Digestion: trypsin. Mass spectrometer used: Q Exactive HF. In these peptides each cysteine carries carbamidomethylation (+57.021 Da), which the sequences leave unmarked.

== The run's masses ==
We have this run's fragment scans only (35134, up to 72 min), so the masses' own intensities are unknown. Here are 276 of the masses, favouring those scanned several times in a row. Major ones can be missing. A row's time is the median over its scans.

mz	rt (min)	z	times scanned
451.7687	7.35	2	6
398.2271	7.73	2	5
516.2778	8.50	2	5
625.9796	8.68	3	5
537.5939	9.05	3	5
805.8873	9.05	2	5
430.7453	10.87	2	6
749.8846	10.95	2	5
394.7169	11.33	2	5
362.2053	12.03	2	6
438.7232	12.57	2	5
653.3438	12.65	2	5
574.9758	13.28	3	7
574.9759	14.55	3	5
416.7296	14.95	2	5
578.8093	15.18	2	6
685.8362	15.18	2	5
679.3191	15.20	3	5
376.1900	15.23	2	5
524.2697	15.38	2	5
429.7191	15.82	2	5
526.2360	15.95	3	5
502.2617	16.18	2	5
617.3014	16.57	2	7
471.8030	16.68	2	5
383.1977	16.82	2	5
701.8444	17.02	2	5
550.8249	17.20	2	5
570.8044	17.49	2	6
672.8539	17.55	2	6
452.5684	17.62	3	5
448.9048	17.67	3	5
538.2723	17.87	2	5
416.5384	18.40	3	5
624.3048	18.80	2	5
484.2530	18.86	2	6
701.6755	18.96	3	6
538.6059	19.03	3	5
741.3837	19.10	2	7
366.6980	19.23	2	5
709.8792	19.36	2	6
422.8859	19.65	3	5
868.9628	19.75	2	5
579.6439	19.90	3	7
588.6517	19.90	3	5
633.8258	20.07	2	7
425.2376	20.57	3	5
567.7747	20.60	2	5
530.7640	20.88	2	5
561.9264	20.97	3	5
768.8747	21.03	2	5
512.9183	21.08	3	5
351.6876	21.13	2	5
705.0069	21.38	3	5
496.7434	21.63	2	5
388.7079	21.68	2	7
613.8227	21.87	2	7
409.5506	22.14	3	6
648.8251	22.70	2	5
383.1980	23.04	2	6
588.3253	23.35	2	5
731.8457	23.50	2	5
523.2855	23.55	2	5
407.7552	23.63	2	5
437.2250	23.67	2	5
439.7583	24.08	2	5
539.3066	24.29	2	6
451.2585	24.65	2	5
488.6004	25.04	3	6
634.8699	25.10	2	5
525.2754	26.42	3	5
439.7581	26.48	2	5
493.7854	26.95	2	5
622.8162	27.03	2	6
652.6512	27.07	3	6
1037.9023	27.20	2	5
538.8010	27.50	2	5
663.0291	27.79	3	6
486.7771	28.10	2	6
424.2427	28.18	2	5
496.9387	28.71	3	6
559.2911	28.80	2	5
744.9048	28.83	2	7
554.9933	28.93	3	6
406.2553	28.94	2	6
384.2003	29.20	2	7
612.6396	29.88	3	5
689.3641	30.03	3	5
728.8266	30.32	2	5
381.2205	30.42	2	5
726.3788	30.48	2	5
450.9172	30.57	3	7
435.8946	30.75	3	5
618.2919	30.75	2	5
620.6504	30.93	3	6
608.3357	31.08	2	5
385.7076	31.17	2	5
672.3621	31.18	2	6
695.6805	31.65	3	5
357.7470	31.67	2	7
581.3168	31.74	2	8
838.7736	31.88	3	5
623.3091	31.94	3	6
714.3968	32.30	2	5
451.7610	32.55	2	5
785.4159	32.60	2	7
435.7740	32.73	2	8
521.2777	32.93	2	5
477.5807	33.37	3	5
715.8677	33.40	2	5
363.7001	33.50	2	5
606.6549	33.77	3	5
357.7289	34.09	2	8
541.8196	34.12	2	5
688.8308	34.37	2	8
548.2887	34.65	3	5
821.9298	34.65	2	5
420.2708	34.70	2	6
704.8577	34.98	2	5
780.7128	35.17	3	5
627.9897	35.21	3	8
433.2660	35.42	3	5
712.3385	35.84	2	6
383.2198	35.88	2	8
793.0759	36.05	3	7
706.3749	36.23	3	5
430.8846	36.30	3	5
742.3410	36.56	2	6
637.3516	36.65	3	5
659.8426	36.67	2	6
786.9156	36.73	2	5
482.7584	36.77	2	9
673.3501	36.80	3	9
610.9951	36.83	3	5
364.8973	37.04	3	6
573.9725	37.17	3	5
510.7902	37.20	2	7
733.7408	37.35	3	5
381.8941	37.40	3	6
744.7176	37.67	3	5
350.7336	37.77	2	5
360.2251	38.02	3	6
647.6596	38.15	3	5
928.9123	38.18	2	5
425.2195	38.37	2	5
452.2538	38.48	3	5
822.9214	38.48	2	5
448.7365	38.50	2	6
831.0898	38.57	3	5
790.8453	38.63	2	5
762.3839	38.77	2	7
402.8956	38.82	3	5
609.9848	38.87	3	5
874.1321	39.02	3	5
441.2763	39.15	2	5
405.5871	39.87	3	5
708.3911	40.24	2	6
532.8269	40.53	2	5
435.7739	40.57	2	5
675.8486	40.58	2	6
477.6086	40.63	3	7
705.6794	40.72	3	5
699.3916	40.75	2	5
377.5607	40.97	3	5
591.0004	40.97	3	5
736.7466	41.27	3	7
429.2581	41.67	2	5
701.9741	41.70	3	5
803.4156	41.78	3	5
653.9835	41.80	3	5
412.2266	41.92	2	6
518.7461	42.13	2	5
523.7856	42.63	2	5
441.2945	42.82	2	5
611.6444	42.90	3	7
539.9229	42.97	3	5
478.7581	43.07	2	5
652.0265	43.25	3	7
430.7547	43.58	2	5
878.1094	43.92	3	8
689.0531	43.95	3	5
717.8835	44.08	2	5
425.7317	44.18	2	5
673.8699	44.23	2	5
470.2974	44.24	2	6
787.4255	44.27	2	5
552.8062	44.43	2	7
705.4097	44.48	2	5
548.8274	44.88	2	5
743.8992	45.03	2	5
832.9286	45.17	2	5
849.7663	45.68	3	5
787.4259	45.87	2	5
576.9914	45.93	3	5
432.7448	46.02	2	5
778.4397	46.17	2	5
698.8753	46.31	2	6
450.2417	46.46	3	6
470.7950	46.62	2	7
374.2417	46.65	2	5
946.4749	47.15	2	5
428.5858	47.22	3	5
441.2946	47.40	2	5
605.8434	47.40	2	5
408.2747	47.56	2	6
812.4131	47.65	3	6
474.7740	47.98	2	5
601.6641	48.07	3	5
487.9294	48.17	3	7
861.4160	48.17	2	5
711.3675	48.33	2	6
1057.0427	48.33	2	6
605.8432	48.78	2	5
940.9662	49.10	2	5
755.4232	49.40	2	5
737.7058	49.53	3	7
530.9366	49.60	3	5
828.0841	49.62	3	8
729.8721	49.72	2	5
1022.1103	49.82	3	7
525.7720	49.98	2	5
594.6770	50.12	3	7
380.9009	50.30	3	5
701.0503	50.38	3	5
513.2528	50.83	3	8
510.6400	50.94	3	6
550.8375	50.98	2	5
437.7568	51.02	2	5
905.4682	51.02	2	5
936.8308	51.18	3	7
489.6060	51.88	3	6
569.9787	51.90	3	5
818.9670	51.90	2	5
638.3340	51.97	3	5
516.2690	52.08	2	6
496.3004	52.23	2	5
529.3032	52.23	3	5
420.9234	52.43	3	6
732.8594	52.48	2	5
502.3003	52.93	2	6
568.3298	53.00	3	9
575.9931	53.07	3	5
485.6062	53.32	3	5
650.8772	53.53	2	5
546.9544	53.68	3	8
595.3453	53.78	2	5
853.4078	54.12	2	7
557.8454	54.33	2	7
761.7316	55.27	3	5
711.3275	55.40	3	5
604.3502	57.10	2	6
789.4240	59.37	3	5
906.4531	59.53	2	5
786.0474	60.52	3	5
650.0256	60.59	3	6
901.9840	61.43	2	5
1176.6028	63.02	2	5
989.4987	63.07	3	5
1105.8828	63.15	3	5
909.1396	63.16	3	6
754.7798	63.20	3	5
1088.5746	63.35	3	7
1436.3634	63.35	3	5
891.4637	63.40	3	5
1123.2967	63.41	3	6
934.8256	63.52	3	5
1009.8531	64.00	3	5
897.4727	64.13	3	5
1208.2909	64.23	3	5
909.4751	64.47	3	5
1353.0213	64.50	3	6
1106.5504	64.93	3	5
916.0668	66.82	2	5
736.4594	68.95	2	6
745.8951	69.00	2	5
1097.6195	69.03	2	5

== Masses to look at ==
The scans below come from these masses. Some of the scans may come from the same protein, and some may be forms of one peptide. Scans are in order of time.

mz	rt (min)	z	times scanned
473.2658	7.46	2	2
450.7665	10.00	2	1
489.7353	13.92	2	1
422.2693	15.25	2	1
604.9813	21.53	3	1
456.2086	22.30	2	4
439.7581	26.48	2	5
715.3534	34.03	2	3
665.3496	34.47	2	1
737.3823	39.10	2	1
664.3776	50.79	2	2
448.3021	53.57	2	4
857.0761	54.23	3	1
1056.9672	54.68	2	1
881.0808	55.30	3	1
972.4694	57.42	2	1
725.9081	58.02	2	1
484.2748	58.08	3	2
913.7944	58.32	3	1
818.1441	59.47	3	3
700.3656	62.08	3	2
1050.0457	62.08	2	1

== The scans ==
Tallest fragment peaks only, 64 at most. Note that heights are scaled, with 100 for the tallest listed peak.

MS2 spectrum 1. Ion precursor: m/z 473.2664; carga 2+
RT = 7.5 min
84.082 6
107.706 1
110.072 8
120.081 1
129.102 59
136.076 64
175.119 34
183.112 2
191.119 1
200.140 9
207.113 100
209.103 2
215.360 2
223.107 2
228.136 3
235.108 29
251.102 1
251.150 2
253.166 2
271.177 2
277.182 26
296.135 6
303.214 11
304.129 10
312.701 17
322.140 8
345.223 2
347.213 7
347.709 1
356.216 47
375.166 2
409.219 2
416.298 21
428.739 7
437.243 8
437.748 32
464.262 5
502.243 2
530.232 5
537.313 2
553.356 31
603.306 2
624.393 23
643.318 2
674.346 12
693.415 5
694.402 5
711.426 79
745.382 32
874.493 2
Annotation:
m/z 84.082: K-NH3 immonium
m/z 110.072: H immonium
m/z 136.076: Y immonium
m/z 175.119: y(1)+
m/z 207.113: a(2)+
m/z 209.103: internal AH
m/z 223.107: internal YS-CO
m/z 235.108: b(2)+
m/z 251.102: internal YS
m/z 251.150: internal HL
m/z 277.182: y(4)++
m/z 296.135: internal SAH
m/z 303.214: y(2)+
m/z 304.129: b(3)-H2O+
m/z 312.701: y(5)++
m/z 322.140: b(3)+
m/z 347.213: y(6)-H2O++
m/z 356.216: y(6)++
m/z 375.166: b(4)-H2O+
m/z 409.219: internal SAHL
m/z 416.298: y(3)+
m/z 428.739: y(7)-H2O++
m/z 437.748: y(7)++
m/z 464.262: parent-H2O++
m/z 502.243: a(5)+
m/z 530.232: b(5)+
m/z 553.356: y(4)+
m/z 624.393: y(5)+
m/z 643.318: b(6)+
m/z 693.415: y(6)-H2O+
m/z 694.402: y(6)-NH3+
m/z 711.426: y(6)+
m/z 874.493: y(7)+
Peptide call: AYSAHLKR
Confidence: 75%
Close rivals: none

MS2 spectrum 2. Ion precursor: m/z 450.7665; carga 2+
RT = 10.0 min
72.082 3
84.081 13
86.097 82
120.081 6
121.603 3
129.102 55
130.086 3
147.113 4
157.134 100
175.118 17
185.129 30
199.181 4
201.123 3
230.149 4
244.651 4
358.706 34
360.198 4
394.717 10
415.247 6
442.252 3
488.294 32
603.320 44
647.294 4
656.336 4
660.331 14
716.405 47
Annotation:
m/z 84.081: K-NH3 immonium
m/z 86.097: L/I immonium
m/z 157.134: a(2)+
m/z 175.118: y(1)+
m/z 185.129: b(2)+
m/z 244.651: y(4)++
m/z 358.706: y(6)++
m/z 360.198: y(3)+
m/z 415.247: y(7)++
m/z 442.252: parent-NH3++
m/z 488.294: y(4)+
m/z 603.320: y(5)+
m/z 716.405: y(6)+
Peptide call: AIIDKNAR
Confidence: 95%
Close rivals: none

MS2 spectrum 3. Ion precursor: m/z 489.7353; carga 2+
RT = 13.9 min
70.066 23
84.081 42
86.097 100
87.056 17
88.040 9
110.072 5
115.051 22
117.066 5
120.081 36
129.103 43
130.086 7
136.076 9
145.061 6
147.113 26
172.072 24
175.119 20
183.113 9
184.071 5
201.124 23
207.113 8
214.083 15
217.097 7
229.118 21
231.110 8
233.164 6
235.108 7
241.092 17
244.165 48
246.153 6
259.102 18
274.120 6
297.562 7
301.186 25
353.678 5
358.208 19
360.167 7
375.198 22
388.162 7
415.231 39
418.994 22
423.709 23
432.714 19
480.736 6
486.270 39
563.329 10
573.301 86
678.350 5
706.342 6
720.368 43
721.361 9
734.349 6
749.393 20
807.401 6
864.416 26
Annotation:
m/z 70.066: P immonium
m/z 84.081: K-NH3 immonium
m/z 87.056: a(2)+
m/z 115.051: b(2)+
m/z 117.066: internal GS-CO
m/z 120.081: F immonium
m/z 129.103: y(1)-H2O+
m/z 130.086: y(1)-NH3+
m/z 145.061: internal GS
m/z 147.113: y(1)+
m/z 172.072: b(3)+
m/z 207.113: internal SF-CO
m/z 217.097: internal SF-H2O
m/z 231.110: a(4)+
m/z 235.108: internal SF
m/z 241.092: b(4)-H2O+
m/z 259.102: b(4)+
m/z 301.186: y(3)+
m/z 358.208: y(4)+
m/z 388.162: b(5)-H2O+
m/z 415.231: y(5)+
m/z 423.709: y(10)-H2O++
m/z 432.714: y(10)++
m/z 480.736: parent-H2O++
m/z 486.270: y(6)+
m/z 573.301: y(7)+
m/z 720.368: y(8)+
m/z 807.401: y(9)+
m/z 864.416: y(10)+
Peptide call: GGGSFSAGGPGK
Confidence: 99%
Close rivals: none

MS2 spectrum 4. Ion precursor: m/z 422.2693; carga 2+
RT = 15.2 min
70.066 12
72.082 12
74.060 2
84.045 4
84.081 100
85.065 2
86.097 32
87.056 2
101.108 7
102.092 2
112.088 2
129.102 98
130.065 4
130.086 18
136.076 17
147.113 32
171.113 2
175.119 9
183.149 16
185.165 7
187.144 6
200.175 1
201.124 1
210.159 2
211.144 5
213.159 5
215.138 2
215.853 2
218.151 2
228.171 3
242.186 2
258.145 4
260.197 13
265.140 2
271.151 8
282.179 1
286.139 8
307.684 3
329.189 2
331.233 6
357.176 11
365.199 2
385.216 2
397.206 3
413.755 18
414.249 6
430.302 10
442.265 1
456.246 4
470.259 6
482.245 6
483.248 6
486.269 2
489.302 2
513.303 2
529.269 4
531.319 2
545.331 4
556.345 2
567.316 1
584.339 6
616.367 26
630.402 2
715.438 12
Annotation:
m/z 72.082: V immonium
m/z 84.045: E-H2O immonium
m/z 84.081: K-NH3 immonium
m/z 86.097: L/I immonium
m/z 101.108: a(1)+
m/z 129.102: y(1)-H2O+
m/z 130.086: y(1)-NH3+
m/z 147.113: y(1)+
m/z 200.175: a(2)+
m/z 201.124: y(2)-NH3+
m/z 210.159: b(2)-H2O+
m/z 211.144: b(2)-NH3+
m/z 218.151: y(2)+
m/z 228.171: b(2)+
m/z 286.139: internal VGE
m/z 331.233: y(3)+
m/z 397.206: b(4)-NH3+
m/z 413.755: parent-NH3++
m/z 430.302: y(4)+
m/z 513.303: b(5)+
m/z 616.367: y(6)+
m/z 715.438: y(7)+
Peptide call: KVGEVIAK
Confidence: 65%
Close rivals: KVLQDLK 20%; KVNELIK 10%

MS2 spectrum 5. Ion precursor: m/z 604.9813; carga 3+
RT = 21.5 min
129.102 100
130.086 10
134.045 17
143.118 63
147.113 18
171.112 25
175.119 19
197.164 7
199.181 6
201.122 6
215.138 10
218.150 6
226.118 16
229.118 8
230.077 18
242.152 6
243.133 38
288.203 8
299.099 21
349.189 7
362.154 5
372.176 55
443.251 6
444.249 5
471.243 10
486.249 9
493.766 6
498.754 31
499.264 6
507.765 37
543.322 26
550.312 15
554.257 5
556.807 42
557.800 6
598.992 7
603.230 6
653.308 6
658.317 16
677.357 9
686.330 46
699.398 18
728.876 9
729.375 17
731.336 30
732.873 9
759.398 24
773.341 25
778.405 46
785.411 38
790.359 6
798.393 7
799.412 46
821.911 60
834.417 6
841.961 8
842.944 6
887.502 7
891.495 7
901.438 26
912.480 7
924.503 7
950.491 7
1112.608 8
Annotation:
m/z 129.102: y(1)-H2O+
m/z 130.086: y(1)-NH3+
m/z 143.118: a(2)+
m/z 147.113: y(1)+
m/z 171.112: b(2)+
m/z 201.122: y(2)-NH3+
m/z 218.150: y(2)+
m/z 349.189: y(3)+
m/z 486.249: y(4)+
m/z 498.754: b(9)-H2O++
m/z 507.765: b(9)++
m/z 658.317: b(6)+
m/z 686.330: y(6)+
m/z 732.873: b(13)++
m/z 773.341: b(7)+
m/z 778.405: y(13)++
m/z 798.393: b(14)++
m/z 799.412: y(7)+
m/z 821.911: y(14)++
m/z 901.438: b(8)+
Peptide call: AVSERDDKLLAEHMAK
Confidence: 99%
Close rivals: none
Probable co-eluting peptide: KLIGATDPQKSEPGTIR [z=3] - y(1)+ 175.119, y(2)+ 288.203, y(5)+ 543.322, b(7)+ 699.398, y(7)+ 759.398, y(10)+ 1112.608

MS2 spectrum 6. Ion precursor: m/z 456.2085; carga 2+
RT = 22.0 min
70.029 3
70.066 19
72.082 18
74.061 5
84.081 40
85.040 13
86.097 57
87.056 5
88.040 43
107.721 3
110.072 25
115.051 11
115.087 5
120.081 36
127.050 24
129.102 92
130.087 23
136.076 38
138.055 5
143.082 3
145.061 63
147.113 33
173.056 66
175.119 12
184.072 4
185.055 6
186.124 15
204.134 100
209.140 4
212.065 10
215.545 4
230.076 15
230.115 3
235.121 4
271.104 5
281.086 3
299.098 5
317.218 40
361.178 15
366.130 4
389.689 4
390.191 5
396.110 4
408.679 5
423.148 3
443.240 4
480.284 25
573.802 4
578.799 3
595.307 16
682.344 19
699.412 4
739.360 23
Annotation:
m/z 84.081: K-NH3 immonium
m/z 86.097: L/I immonium
m/z 87.056: internal GG-CO
m/z 88.040: a(1)+
m/z 115.051: internal GG
m/z 129.102: y(1)-H2O+
m/z 130.087: y(1)-NH3+
m/z 136.076: Y immonium
m/z 145.061: a(2)+
m/z 147.113: y(1)+
m/z 173.056: b(2)+
m/z 186.124: y(2)-H2O+
m/z 204.134: y(2)+
m/z 212.065: b(3)-H2O+
m/z 230.076: b(3)+
m/z 299.098: b(4)-H2O+
m/z 317.218: y(3)+
m/z 361.178: y(7)-H2O++
m/z 366.130: internal SDY
m/z 389.689: y(8)-H2O++
m/z 423.148: internal GSDY
m/z 480.284: y(4)+
m/z 595.307: y(5)+
m/z 682.344: y(6)+
m/z 739.360: y(7)+
Peptide call: DGGSDYLGK
Confidence: 99%
Close rivals: none

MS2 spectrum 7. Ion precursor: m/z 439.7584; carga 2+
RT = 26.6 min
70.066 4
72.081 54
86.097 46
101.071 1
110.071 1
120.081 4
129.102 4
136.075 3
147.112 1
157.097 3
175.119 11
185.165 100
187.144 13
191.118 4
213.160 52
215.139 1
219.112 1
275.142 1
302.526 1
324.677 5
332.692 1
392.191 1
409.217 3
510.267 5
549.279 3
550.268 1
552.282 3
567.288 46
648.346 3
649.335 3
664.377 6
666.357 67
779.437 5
Annotation:
m/z 72.081: V immonium
m/z 86.097: L/I immonium
m/z 129.102: internal VG-CO
m/z 136.075: Y immonium
m/z 157.097: internal VG
m/z 175.119: y(1)+
m/z 185.165: a(2)+
m/z 213.160: b(2)+
m/z 275.142: y(5)-H2O++
m/z 324.677: y(6)-H2O++
m/z 392.191: y(3)-NH3+
m/z 409.217: y(3)+
m/z 510.267: y(4)+
m/z 549.279: y(5)-H2O+
m/z 567.288: y(5)+
m/z 648.346: y(6)-H2O+
m/z 649.335: y(6)-NH3+
m/z 666.357: y(6)+
m/z 779.437: y(7)+
Peptide call: VLVGTYAR
Confidence: 95%
Close rivals: none

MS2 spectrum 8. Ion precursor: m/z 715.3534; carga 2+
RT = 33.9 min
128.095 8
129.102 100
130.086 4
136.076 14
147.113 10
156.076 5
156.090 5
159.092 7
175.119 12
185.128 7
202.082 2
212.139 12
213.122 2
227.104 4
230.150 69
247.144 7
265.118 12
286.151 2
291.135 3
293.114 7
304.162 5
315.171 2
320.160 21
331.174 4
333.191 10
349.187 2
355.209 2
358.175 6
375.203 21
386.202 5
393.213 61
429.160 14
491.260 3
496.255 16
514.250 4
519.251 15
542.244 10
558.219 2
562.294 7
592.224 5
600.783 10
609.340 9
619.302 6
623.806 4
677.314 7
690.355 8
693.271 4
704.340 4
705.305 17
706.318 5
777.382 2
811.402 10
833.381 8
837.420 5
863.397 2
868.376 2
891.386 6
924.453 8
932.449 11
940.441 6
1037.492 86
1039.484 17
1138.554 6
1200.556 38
Annotation:
m/z 129.102: y(1)-H2O+
m/z 130.086: y(1)-NH3+
m/z 136.076: Y immonium
m/z 147.113: y(1)+
m/z 159.092: W immonium
m/z 212.139: b(2)-H2O+
m/z 213.122: b(2)-NH3+
m/z 227.104: internal PE
m/z 230.150: b(2)+
m/z 333.191: y(2)+
m/z 375.203: b(3)-H2O+
m/z 393.213: b(3)+
m/z 429.160: internal PESD
m/z 496.255: y(3)+
m/z 519.251: y(8)++
m/z 542.244: internal PESDI
m/z 600.783: y(9)++
m/z 609.340: y(4)+
m/z 619.302: b(5)+
m/z 705.305: internal PESDIY
m/z 811.402: y(6)+
m/z 940.441: y(7)+
m/z 1037.492: y(8)+
m/z 1200.556: y(9)+
Peptide call: TKYPESDIYWK
Confidence: 99%
Close rivals: none
Probable co-eluting peptide: IASNIVEAYDKAH [z=2] - y(1)+ 156.076, b(2)+ 185.128, y(3)+ 355.209, b(4)+ 386.202, y(6)+ 704.340, y(7)+ 833.381, y(8)+ 932.449

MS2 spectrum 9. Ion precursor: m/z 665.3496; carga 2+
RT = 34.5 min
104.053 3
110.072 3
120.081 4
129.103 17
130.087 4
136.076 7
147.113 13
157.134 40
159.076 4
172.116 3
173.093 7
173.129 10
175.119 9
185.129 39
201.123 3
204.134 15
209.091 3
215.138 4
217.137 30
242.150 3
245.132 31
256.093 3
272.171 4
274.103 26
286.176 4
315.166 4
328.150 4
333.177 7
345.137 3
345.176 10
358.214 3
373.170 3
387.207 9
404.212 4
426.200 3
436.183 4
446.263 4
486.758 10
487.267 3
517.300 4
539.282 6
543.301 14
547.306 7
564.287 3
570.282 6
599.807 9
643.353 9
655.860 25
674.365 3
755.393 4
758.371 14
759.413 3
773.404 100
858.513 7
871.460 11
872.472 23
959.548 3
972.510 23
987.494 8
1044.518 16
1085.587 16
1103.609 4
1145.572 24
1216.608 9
Annotation: no ion series assigned
Peptide call: no reliable match

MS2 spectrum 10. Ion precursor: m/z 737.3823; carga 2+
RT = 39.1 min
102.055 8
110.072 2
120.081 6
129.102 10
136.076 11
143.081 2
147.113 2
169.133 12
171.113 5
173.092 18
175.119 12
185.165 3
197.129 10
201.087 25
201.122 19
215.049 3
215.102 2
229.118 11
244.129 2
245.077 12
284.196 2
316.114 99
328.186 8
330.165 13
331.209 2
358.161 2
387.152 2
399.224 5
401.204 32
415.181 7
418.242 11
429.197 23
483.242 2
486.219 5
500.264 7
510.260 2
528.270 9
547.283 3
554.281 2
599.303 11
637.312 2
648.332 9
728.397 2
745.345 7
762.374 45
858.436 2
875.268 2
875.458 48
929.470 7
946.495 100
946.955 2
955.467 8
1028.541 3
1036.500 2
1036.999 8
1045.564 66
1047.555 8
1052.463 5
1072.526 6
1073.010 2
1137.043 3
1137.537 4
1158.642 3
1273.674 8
Annotation:
m/z 102.055: E immonium
m/z 171.113: internal VA
m/z 173.092: a(2)+
m/z 175.119: y(1)+
m/z 201.087: b(2)+
m/z 201.122: internal DI-CO
m/z 229.118: internal DI
m/z 245.077: internal ED
m/z 284.196: internal IVA
m/z 316.114: b(3)+
m/z 328.186: internal DIV
m/z 358.161: internal EDI
m/z 399.224: internal DIVA
m/z 401.204: a(4)+
m/z 429.197: b(4)+
m/z 510.260: b(5)-H2O+
m/z 528.270: b(5)+
m/z 599.303: b(6)+
m/z 648.332: y(6)+
m/z 745.345: y(7)-NH3+
m/z 762.374: y(7)+
m/z 858.436: y(8)-NH3+
m/z 875.458: y(8)+
m/z 929.470: y(9)-NH3+
m/z 946.495: y(9)+
m/z 1028.541: y(10)-NH3+
m/z 1045.564: y(10)+
m/z 1158.642: y(11)+
m/z 1273.674: y(12)+
Peptide call: AEDIVAINSESGIR
Confidence: 99%
Close rivals: none

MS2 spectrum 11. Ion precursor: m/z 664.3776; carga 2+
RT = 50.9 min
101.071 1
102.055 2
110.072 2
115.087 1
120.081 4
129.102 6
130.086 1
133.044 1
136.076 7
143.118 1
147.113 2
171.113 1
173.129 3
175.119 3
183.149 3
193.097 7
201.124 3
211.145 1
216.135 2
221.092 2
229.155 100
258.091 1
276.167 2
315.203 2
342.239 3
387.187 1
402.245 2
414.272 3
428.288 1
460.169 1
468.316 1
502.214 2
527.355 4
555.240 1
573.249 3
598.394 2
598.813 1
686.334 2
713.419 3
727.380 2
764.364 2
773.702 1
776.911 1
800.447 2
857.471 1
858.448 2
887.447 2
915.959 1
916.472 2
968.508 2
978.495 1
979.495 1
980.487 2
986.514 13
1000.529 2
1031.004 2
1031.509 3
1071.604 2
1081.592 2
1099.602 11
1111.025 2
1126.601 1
Annotation:
m/z 102.055: E immonium
m/z 211.145: y(2)-H2O+
m/z 216.135: b(2)+
m/z 229.155: y(2)+
m/z 315.203: b(3)+
m/z 342.239: y(3)+
m/z 387.187: internal IADS
m/z 414.272: b(4)+
m/z 527.355: b(5)+
m/z 598.394: b(6)+
m/z 713.419: b(7)+
m/z 800.447: b(8)+
m/z 857.471: b(9)+
m/z 968.508: b(10)-H2O+
m/z 986.514: b(10)+
m/z 1071.604: a(11)+
m/z 1081.592: b(11)-H2O+
m/z 1099.602: b(11)+
Peptide call: SKVVIADSGELPL
Confidence: 99%
Close rivals: none

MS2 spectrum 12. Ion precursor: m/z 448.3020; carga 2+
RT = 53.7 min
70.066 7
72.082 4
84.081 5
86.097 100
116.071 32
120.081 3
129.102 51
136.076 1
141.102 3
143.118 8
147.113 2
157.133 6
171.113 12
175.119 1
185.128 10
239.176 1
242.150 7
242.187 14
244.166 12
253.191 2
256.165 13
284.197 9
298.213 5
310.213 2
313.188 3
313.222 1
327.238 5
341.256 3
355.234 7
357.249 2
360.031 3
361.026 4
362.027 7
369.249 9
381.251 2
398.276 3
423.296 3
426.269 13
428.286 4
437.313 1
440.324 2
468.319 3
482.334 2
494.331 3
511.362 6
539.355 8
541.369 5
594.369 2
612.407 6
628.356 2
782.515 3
Annotation:
m/z 70.066: P immonium
m/z 84.081: K-NH3 immonium
m/z 86.097: L/I immonium
m/z 116.071: y(1)+
m/z 143.118: a(2)+
m/z 157.133: internal LA-CO
m/z 171.113: b(2)+
m/z 185.128: internal LA
m/z 242.150: internal GLA
m/z 242.187: internal LK
m/z 244.166: y(2)+
m/z 256.165: internal ALA
m/z 284.197: b(3)+
m/z 298.213: internal LAL
m/z 313.222: internal ALK
m/z 327.238: a(4)+
m/z 355.234: b(4)+
m/z 357.249: y(3)+
m/z 369.249: internal LALA
m/z 428.286: y(4)+
m/z 440.324: a(5)+
m/z 468.319: b(5)+
m/z 511.362: a(6)+
m/z 539.355: b(6)+
m/z 541.369: y(5)+
m/z 612.407: y(6)+
m/z 782.515: y(8)+
Peptide call: LGLALALKP
Confidence: 99%
Close rivals: none

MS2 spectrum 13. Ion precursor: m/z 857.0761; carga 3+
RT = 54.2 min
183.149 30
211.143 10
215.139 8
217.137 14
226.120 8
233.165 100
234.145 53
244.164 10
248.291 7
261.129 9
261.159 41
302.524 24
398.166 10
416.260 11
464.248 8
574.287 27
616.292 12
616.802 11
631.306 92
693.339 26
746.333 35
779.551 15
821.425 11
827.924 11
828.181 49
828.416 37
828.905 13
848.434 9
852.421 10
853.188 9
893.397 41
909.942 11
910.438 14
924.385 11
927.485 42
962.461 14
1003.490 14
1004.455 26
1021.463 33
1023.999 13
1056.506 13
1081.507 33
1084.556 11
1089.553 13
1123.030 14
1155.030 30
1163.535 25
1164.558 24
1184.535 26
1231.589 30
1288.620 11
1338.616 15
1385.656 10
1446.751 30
Annotation:
m/z 183.149: internal PL-CO
m/z 211.143: internal PL
m/z 226.120: internal PGA
m/z 233.165: a(2)+
m/z 261.159: b(2)+
m/z 616.292: y(12)++
m/z 631.306: b(10)-H2O++
m/z 693.339: y(14)++
m/z 828.416: y(16)++
m/z 828.905: b(14)-H2O++
m/z 893.397: y(9)+
m/z 909.942: y(17)++
m/z 910.438: b(15)-H2O++
m/z 1021.463: y(10)+
m/z 1023.999: y(19)++
m/z 1164.558: b(9)-H2O+
m/z 1231.589: y(12)+
m/z 1288.620: y(13)+
m/z 1385.656: y(14)+
Peptide call: FLMEDLYRNPGPLQYDGPGADAK as its M+2 isotope
Confidence: 50%
Close rivals: FLMEDLYRN(+0.98)PGPLQYDGPGADAK as its M+1 isotope 40%

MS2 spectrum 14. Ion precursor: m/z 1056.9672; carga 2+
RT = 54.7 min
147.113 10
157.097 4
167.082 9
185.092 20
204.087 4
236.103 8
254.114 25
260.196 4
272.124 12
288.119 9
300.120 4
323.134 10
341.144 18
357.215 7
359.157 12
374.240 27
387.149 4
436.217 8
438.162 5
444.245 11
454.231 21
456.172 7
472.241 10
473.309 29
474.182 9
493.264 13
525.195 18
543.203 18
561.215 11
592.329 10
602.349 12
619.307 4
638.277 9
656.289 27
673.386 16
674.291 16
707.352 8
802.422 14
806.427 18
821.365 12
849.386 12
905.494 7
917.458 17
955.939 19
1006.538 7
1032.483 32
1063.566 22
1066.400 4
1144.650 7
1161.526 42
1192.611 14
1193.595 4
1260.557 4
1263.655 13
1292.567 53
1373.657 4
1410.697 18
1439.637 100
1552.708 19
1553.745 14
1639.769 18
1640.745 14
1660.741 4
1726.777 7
Annotation:
m/z 147.113: y(1)+
m/z 288.119: a(3)+
m/z 472.241: internal P(+15.99)SSAI
m/z 543.203: b(6)-H2O+
m/z 561.215: b(6)+
m/z 619.307: internal P(+15.99)SSAIF
m/z 638.277: y(11)-NH3++
m/z 656.289: b(7)-H2O+
m/z 821.365: b(8)+
m/z 917.458: y(8)+
m/z 955.939: y(17)++
m/z 1032.483: y(9)+
m/z 1161.526: y(10)+
m/z 1292.567: y(11)+
m/z 1439.637: y(12)+
m/z 1552.708: y(13)+
Peptide call: SDP(+15.99)SSAIFMEDEEAEVNVK
Confidence: 90%
Close rivals: none
Probable co-eluting peptide: TADAGNYRPGQELTGEVFAEGTVVDVTGTSK [z=3] - b(4)+ 359.157, y(5)+ 493.264, y(6)+ 592.329, y(8)+ 806.427, b(8)+ 849.386, y(9)+ 905.494, y(10)+ 1006.538, y(11)+ 1063.566, y(12)+ 1192.611, b(12)+ 1260.557

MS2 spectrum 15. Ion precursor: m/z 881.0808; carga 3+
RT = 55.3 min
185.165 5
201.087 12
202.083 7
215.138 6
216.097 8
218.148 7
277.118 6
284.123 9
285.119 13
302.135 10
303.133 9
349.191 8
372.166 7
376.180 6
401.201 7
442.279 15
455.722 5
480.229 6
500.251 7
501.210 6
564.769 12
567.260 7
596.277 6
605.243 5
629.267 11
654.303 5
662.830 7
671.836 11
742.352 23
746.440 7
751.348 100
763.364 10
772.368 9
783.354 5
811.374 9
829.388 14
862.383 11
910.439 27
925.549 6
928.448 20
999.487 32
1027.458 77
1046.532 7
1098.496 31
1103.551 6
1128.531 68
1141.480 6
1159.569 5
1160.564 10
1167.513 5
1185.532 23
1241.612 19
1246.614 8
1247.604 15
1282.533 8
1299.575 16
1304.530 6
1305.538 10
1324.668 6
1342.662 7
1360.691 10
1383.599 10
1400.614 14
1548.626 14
Annotation:
m/z 201.087: internal AE
m/z 202.083: internal NS
m/z 215.138: internal IT
m/z 216.097: internal TN
m/z 218.148: y(2)+
m/z 277.118: internal FE
m/z 349.191: y(3)+
m/z 372.166: b(3)+
m/z 376.180: y(7)++
m/z 455.722: b(8)-H2O++
m/z 480.229: y(4)+
m/z 500.251: b(9)++
m/z 501.210: b(4)+
m/z 564.769: b(10)++
m/z 567.260: y(5)+
m/z 605.243: internal P(+15.99)ASMMA
m/z 629.267: b(5)+
m/z 662.830: b(12)-H2O++
m/z 671.836: b(12)++
m/z 742.352: b(6)+
m/z 751.348: y(7)+
m/z 763.364: b(14)-H2O++
m/z 772.368: b(14)++
m/z 811.374: b(7)-H2O+
m/z 829.388: b(7)+
m/z 862.383: y(8)-H2O+
m/z 910.439: b(8)-H2O+
m/z 928.448: b(8)+
m/z 999.487: b(9)+
m/z 1027.458: y(9)+
m/z 1098.496: y(10)+
m/z 1128.531: b(10)+
m/z 1167.513: y(11)-H2O+
m/z 1185.532: y(11)+
m/z 1241.612: b(11)+
m/z 1282.533: y(12)-NH3+
m/z 1299.575: y(12)+
m/z 1342.662: b(12)+
m/z 1383.599: y(13)-NH3+
m/z 1400.614: y(13)+
Peptide call: AFH(+15.99)EQLSVAEITNSAFEP(+15.99)ASMMAK
Confidence: 45%
Close rivals: AFH(+15.99)EQLSVAEITNSAFEPASM(+15.99)MAK 25%

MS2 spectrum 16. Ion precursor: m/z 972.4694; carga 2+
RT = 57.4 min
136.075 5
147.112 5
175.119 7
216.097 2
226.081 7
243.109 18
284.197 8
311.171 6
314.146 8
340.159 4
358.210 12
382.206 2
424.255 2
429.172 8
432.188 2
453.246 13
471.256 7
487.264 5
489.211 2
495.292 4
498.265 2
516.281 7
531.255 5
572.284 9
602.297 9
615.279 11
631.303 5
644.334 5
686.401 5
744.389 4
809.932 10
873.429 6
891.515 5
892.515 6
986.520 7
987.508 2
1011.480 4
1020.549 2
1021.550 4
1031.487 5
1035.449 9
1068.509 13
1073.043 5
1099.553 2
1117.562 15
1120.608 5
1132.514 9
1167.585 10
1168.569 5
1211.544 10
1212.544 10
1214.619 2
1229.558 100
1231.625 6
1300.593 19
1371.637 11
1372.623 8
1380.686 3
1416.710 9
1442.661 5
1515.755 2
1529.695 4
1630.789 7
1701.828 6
Annotation:
m/z 147.112: y(1)+
m/z 226.081: b(2)-NH3+
m/z 243.109: b(2)+
m/z 314.146: b(3)+
m/z 358.210: y(3)+
m/z 429.172: b(4)+
m/z 498.265: y(5)-H2O+
m/z 516.281: y(5)+
m/z 631.303: y(6)+
m/z 744.389: y(7)+
m/z 873.429: y(8)+
m/z 986.520: y(9)+
m/z 1099.553: y(10)-H2O+
m/z 1117.562: y(10)+
m/z 1416.710: y(13)+
m/z 1515.755: y(14)+
m/z 1630.789: y(15)+
m/z 1701.828: y(16)+
Peptide call: NQADVDALMLELDGTPNK
Confidence: 99%
Close rivals: none

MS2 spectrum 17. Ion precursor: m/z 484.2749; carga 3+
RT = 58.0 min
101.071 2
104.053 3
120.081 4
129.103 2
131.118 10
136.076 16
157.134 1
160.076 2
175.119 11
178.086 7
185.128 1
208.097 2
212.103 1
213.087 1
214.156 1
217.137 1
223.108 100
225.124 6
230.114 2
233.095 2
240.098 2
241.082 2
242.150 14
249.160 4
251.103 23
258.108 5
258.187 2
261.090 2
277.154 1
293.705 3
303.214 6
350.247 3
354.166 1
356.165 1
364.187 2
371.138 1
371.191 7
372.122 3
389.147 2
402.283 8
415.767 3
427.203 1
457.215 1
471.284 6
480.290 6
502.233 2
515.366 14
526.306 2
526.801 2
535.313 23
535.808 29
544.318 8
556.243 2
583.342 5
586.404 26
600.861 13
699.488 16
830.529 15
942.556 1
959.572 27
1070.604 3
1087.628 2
Annotation: no ion series assigned
Peptide call: unknown

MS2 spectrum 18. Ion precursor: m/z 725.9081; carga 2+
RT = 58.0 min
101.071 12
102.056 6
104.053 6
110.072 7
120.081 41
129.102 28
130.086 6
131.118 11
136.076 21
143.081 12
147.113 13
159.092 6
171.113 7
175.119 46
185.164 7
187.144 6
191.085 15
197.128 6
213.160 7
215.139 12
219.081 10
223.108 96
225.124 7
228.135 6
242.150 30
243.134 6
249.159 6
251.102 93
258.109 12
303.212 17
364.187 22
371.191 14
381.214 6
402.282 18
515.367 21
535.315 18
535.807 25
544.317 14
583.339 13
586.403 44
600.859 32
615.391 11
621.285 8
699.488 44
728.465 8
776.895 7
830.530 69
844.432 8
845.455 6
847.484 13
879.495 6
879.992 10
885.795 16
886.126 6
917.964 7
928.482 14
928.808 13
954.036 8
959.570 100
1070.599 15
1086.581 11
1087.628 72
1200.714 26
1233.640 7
Annotation: no ion series assigned
Peptide call: no reliable match

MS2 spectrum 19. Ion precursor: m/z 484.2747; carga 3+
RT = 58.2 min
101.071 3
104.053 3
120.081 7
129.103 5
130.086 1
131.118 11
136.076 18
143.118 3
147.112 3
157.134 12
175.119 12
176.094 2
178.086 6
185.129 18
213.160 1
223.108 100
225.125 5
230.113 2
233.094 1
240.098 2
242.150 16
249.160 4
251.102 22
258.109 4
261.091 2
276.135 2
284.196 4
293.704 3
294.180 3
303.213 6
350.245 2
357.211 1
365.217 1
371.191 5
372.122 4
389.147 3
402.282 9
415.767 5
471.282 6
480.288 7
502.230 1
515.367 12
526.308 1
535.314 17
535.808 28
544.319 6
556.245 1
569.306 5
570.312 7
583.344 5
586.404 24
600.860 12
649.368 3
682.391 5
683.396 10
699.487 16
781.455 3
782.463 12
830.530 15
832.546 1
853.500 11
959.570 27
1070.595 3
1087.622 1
Annotation: no ion series assigned
Peptide call: unidentified

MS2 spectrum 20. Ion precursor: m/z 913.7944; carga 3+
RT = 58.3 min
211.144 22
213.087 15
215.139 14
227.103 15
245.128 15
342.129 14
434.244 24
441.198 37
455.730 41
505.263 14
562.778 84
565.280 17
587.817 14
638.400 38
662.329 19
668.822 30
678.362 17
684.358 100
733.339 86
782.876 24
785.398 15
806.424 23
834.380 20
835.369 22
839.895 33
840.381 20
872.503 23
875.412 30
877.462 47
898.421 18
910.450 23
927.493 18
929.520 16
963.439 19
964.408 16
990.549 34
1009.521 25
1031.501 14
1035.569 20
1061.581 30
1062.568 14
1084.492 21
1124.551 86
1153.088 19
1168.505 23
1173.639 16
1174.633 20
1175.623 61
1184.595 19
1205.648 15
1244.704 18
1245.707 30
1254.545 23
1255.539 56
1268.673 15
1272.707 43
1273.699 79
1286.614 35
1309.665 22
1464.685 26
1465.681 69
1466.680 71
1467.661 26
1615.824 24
Annotation:
m/z 213.087: internal DP
m/z 227.103: internal PE
m/z 342.129: internal PDE
m/z 434.244: y(3)+
m/z 441.198: internal PEVD
m/z 455.730: b(8)++
m/z 505.263: b(9)++
m/z 562.778: b(10)++
m/z 565.280: y(4)+
m/z 668.822: b(12)++
m/z 678.362: y(5)+
m/z 684.358: b(6)+
m/z 733.339: b(13)++
m/z 782.876: b(14)++
m/z 806.424: y(6)+
m/z 839.895: b(15)++
m/z 875.412: b(16)++
m/z 877.462: y(7)+
m/z 910.450: b(8)+
m/z 990.549: y(8)+
m/z 1009.521: b(9)+
m/z 1031.501: b(19)++
m/z 1061.581: y(9)+
m/z 1124.551: b(10)+
m/z 1175.623: y(10)+
m/z 1465.681: b(13)+
m/z 1466.680: b(13)+ isotope
m/z 1615.824: y(14)+
Peptide call: GGIRYHPEVDPDEVNALAQLMTWK
Confidence: 99%
Close rivals: none

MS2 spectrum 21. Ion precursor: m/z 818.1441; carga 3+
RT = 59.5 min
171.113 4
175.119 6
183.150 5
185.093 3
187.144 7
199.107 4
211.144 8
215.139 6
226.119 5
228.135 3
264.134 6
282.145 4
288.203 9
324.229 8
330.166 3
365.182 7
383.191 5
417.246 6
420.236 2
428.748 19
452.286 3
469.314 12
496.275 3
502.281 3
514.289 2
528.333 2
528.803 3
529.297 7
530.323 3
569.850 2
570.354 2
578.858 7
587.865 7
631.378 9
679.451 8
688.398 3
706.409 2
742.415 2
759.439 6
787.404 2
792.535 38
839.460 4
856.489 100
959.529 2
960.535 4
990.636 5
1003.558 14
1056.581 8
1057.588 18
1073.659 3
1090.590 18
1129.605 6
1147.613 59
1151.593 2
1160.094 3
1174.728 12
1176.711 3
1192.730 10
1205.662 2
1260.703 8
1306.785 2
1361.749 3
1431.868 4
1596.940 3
Annotation:
m/z 171.113: internal IG
m/z 175.119: y(1)+
m/z 183.150: internal LP-CO
m/z 187.144: internal TI-CO
m/z 199.107: internal PT
m/z 211.144: internal LP
m/z 215.139: internal TI
m/z 226.119: internal PQ
m/z 228.135: internal LN
m/z 288.203: y(2)+
m/z 324.229: internal LPI
m/z 420.236: y(7)-NH3++
m/z 428.748: y(7)++
m/z 452.286: b(4)-NH3+
m/z 469.314: b(4)+
m/z 502.281: y(8)++
m/z 514.289: internal PTTTI
m/z 587.865: b(11)-H2O++
m/z 631.378: y(5)+
m/z 679.451: b(6)+
m/z 742.415: y(6)-NH3+
m/z 759.439: y(6)+
m/z 792.535: b(7)+
m/z 839.460: y(7)-NH3+
m/z 856.489: y(7)+
m/z 990.636: b(9)+
m/z 1003.558: y(8)+
m/z 1090.590: y(9)+
m/z 1129.605: y(10)-H2O+
m/z 1147.613: y(10)+
m/z 1174.728: b(11)-H2O+
m/z 1192.730: b(11)+
m/z 1260.703: y(11)+
m/z 1361.749: y(12)+
m/z 1431.868: b(14)-H2O+
m/z 1596.940: b(15)+
Peptide call: KLNLPILPTTTIGSFPQTVE(+14.02)LR
Confidence: 50%
Close rivals: none

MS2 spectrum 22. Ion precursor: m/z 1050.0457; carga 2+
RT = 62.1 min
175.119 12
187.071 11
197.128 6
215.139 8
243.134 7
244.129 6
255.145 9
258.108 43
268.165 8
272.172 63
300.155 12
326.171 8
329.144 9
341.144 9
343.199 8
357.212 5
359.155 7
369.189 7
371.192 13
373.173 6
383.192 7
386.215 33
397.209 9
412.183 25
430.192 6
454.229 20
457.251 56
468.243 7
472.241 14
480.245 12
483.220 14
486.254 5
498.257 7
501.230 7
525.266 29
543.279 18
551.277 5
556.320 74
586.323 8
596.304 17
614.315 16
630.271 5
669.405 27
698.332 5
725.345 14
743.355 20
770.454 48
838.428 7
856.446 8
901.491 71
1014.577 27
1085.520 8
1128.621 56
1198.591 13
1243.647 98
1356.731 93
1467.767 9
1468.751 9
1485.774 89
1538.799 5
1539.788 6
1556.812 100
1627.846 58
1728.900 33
Annotation: no ion series assigned
Peptide call: no confident match

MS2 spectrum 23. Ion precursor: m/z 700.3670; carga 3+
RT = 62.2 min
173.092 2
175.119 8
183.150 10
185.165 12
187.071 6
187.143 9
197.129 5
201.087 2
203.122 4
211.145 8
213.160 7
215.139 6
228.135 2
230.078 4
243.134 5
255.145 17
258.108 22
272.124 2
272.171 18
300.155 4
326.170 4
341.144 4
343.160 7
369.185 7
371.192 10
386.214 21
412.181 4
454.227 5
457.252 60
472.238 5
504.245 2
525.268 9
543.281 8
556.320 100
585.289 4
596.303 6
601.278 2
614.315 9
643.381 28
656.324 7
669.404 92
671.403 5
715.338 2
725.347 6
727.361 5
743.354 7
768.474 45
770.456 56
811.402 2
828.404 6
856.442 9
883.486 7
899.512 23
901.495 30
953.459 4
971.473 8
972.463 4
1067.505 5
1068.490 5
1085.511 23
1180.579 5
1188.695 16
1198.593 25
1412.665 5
Annotation:
m/z 173.092: internal GE(+14.02)-CO
m/z 175.119: y(1)+
m/z 185.165: internal IV-CO
m/z 187.143: internal TI-CO
m/z 197.129: internal TI-H2O
m/z 201.087: internal GE(+14.02)
m/z 213.160: internal IV
m/z 215.139: internal TI
m/z 228.135: internal NL
m/z 230.078: internal DN
m/z 243.134: internal EI
m/z 255.145: y(2)-NH3+
m/z 272.124: b(3)+
m/z 272.171: y(2)+
m/z 343.160: internal IDN
m/z 369.185: y(3)-NH3+
m/z 386.214: y(3)+
m/z 454.227: b(5)-H2O+
m/z 457.252: y(4)+
m/z 472.238: b(5)+
m/z 525.268: b(6)-H2O+
m/z 543.281: b(6)+
m/z 556.320: y(5)+
m/z 596.303: b(7)-H2O+
m/z 614.315: b(7)+
m/z 669.404: y(6)+
m/z 725.347: b(8)-H2O+
m/z 743.354: b(8)+
m/z 770.456: y(7)+
m/z 856.442: b(9)+
m/z 883.486: y(8)-H2O+
m/z 901.495: y(8)+
m/z 953.459: b(10)-H2O+
m/z 971.473: b(10)+
m/z 1067.505: b(11)-H2O+
m/z 1068.490: b(11)-NH3+
m/z 1085.511: b(11)+
m/z 1180.579: b(12)-H2O+
m/z 1198.593: b(12)+
m/z 1412.665: b(14)-H2O+
Peptide call: AGE(+14.02)LSAAEIDNLMTIVANPR
Confidence: 30%
Close rivals: none

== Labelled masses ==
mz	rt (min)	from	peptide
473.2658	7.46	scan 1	AYSAHLKR (uncertain)
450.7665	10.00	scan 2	AIIDKNAR
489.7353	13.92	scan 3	GGGSFSAGGPGK
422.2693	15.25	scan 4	KVGEVIAK (uncertain)
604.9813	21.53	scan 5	AVSERDDKLLAEHMAK
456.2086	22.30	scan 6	DGGSDYLGK
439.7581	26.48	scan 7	VLVGTYAR
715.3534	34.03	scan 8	TKYPESDIYWK
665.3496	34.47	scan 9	unlabelled
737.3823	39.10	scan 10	AEDIVAINSESGIR
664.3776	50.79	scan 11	SKVVIADSGELPL
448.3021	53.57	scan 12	LGLALALKP
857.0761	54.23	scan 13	FLMEDLYRNPGPLQYDGPGADAK as its M+2 isotope (uncertain)
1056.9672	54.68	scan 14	SDP(+15.99)SSAIFMEDEEAEVNVK
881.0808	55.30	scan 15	AFH(+15.99)EQLSVAEITNSAFEP(+15.99)ASMMAK (only a guess)
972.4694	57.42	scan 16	NQADVDALMLELDGTPNK
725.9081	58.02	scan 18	unlabelled
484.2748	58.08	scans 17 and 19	unlabelled
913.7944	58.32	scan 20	GGIRYHPEVDPDEVNALAQLMTWK
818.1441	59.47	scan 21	KLNLPILPTTTIGSFPQTVE(+14.02)LR (uncertain)
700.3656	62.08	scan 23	AGE(+14.02)LSAAEIDNLMTIVANPR (only a guess)
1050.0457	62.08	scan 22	unlabelled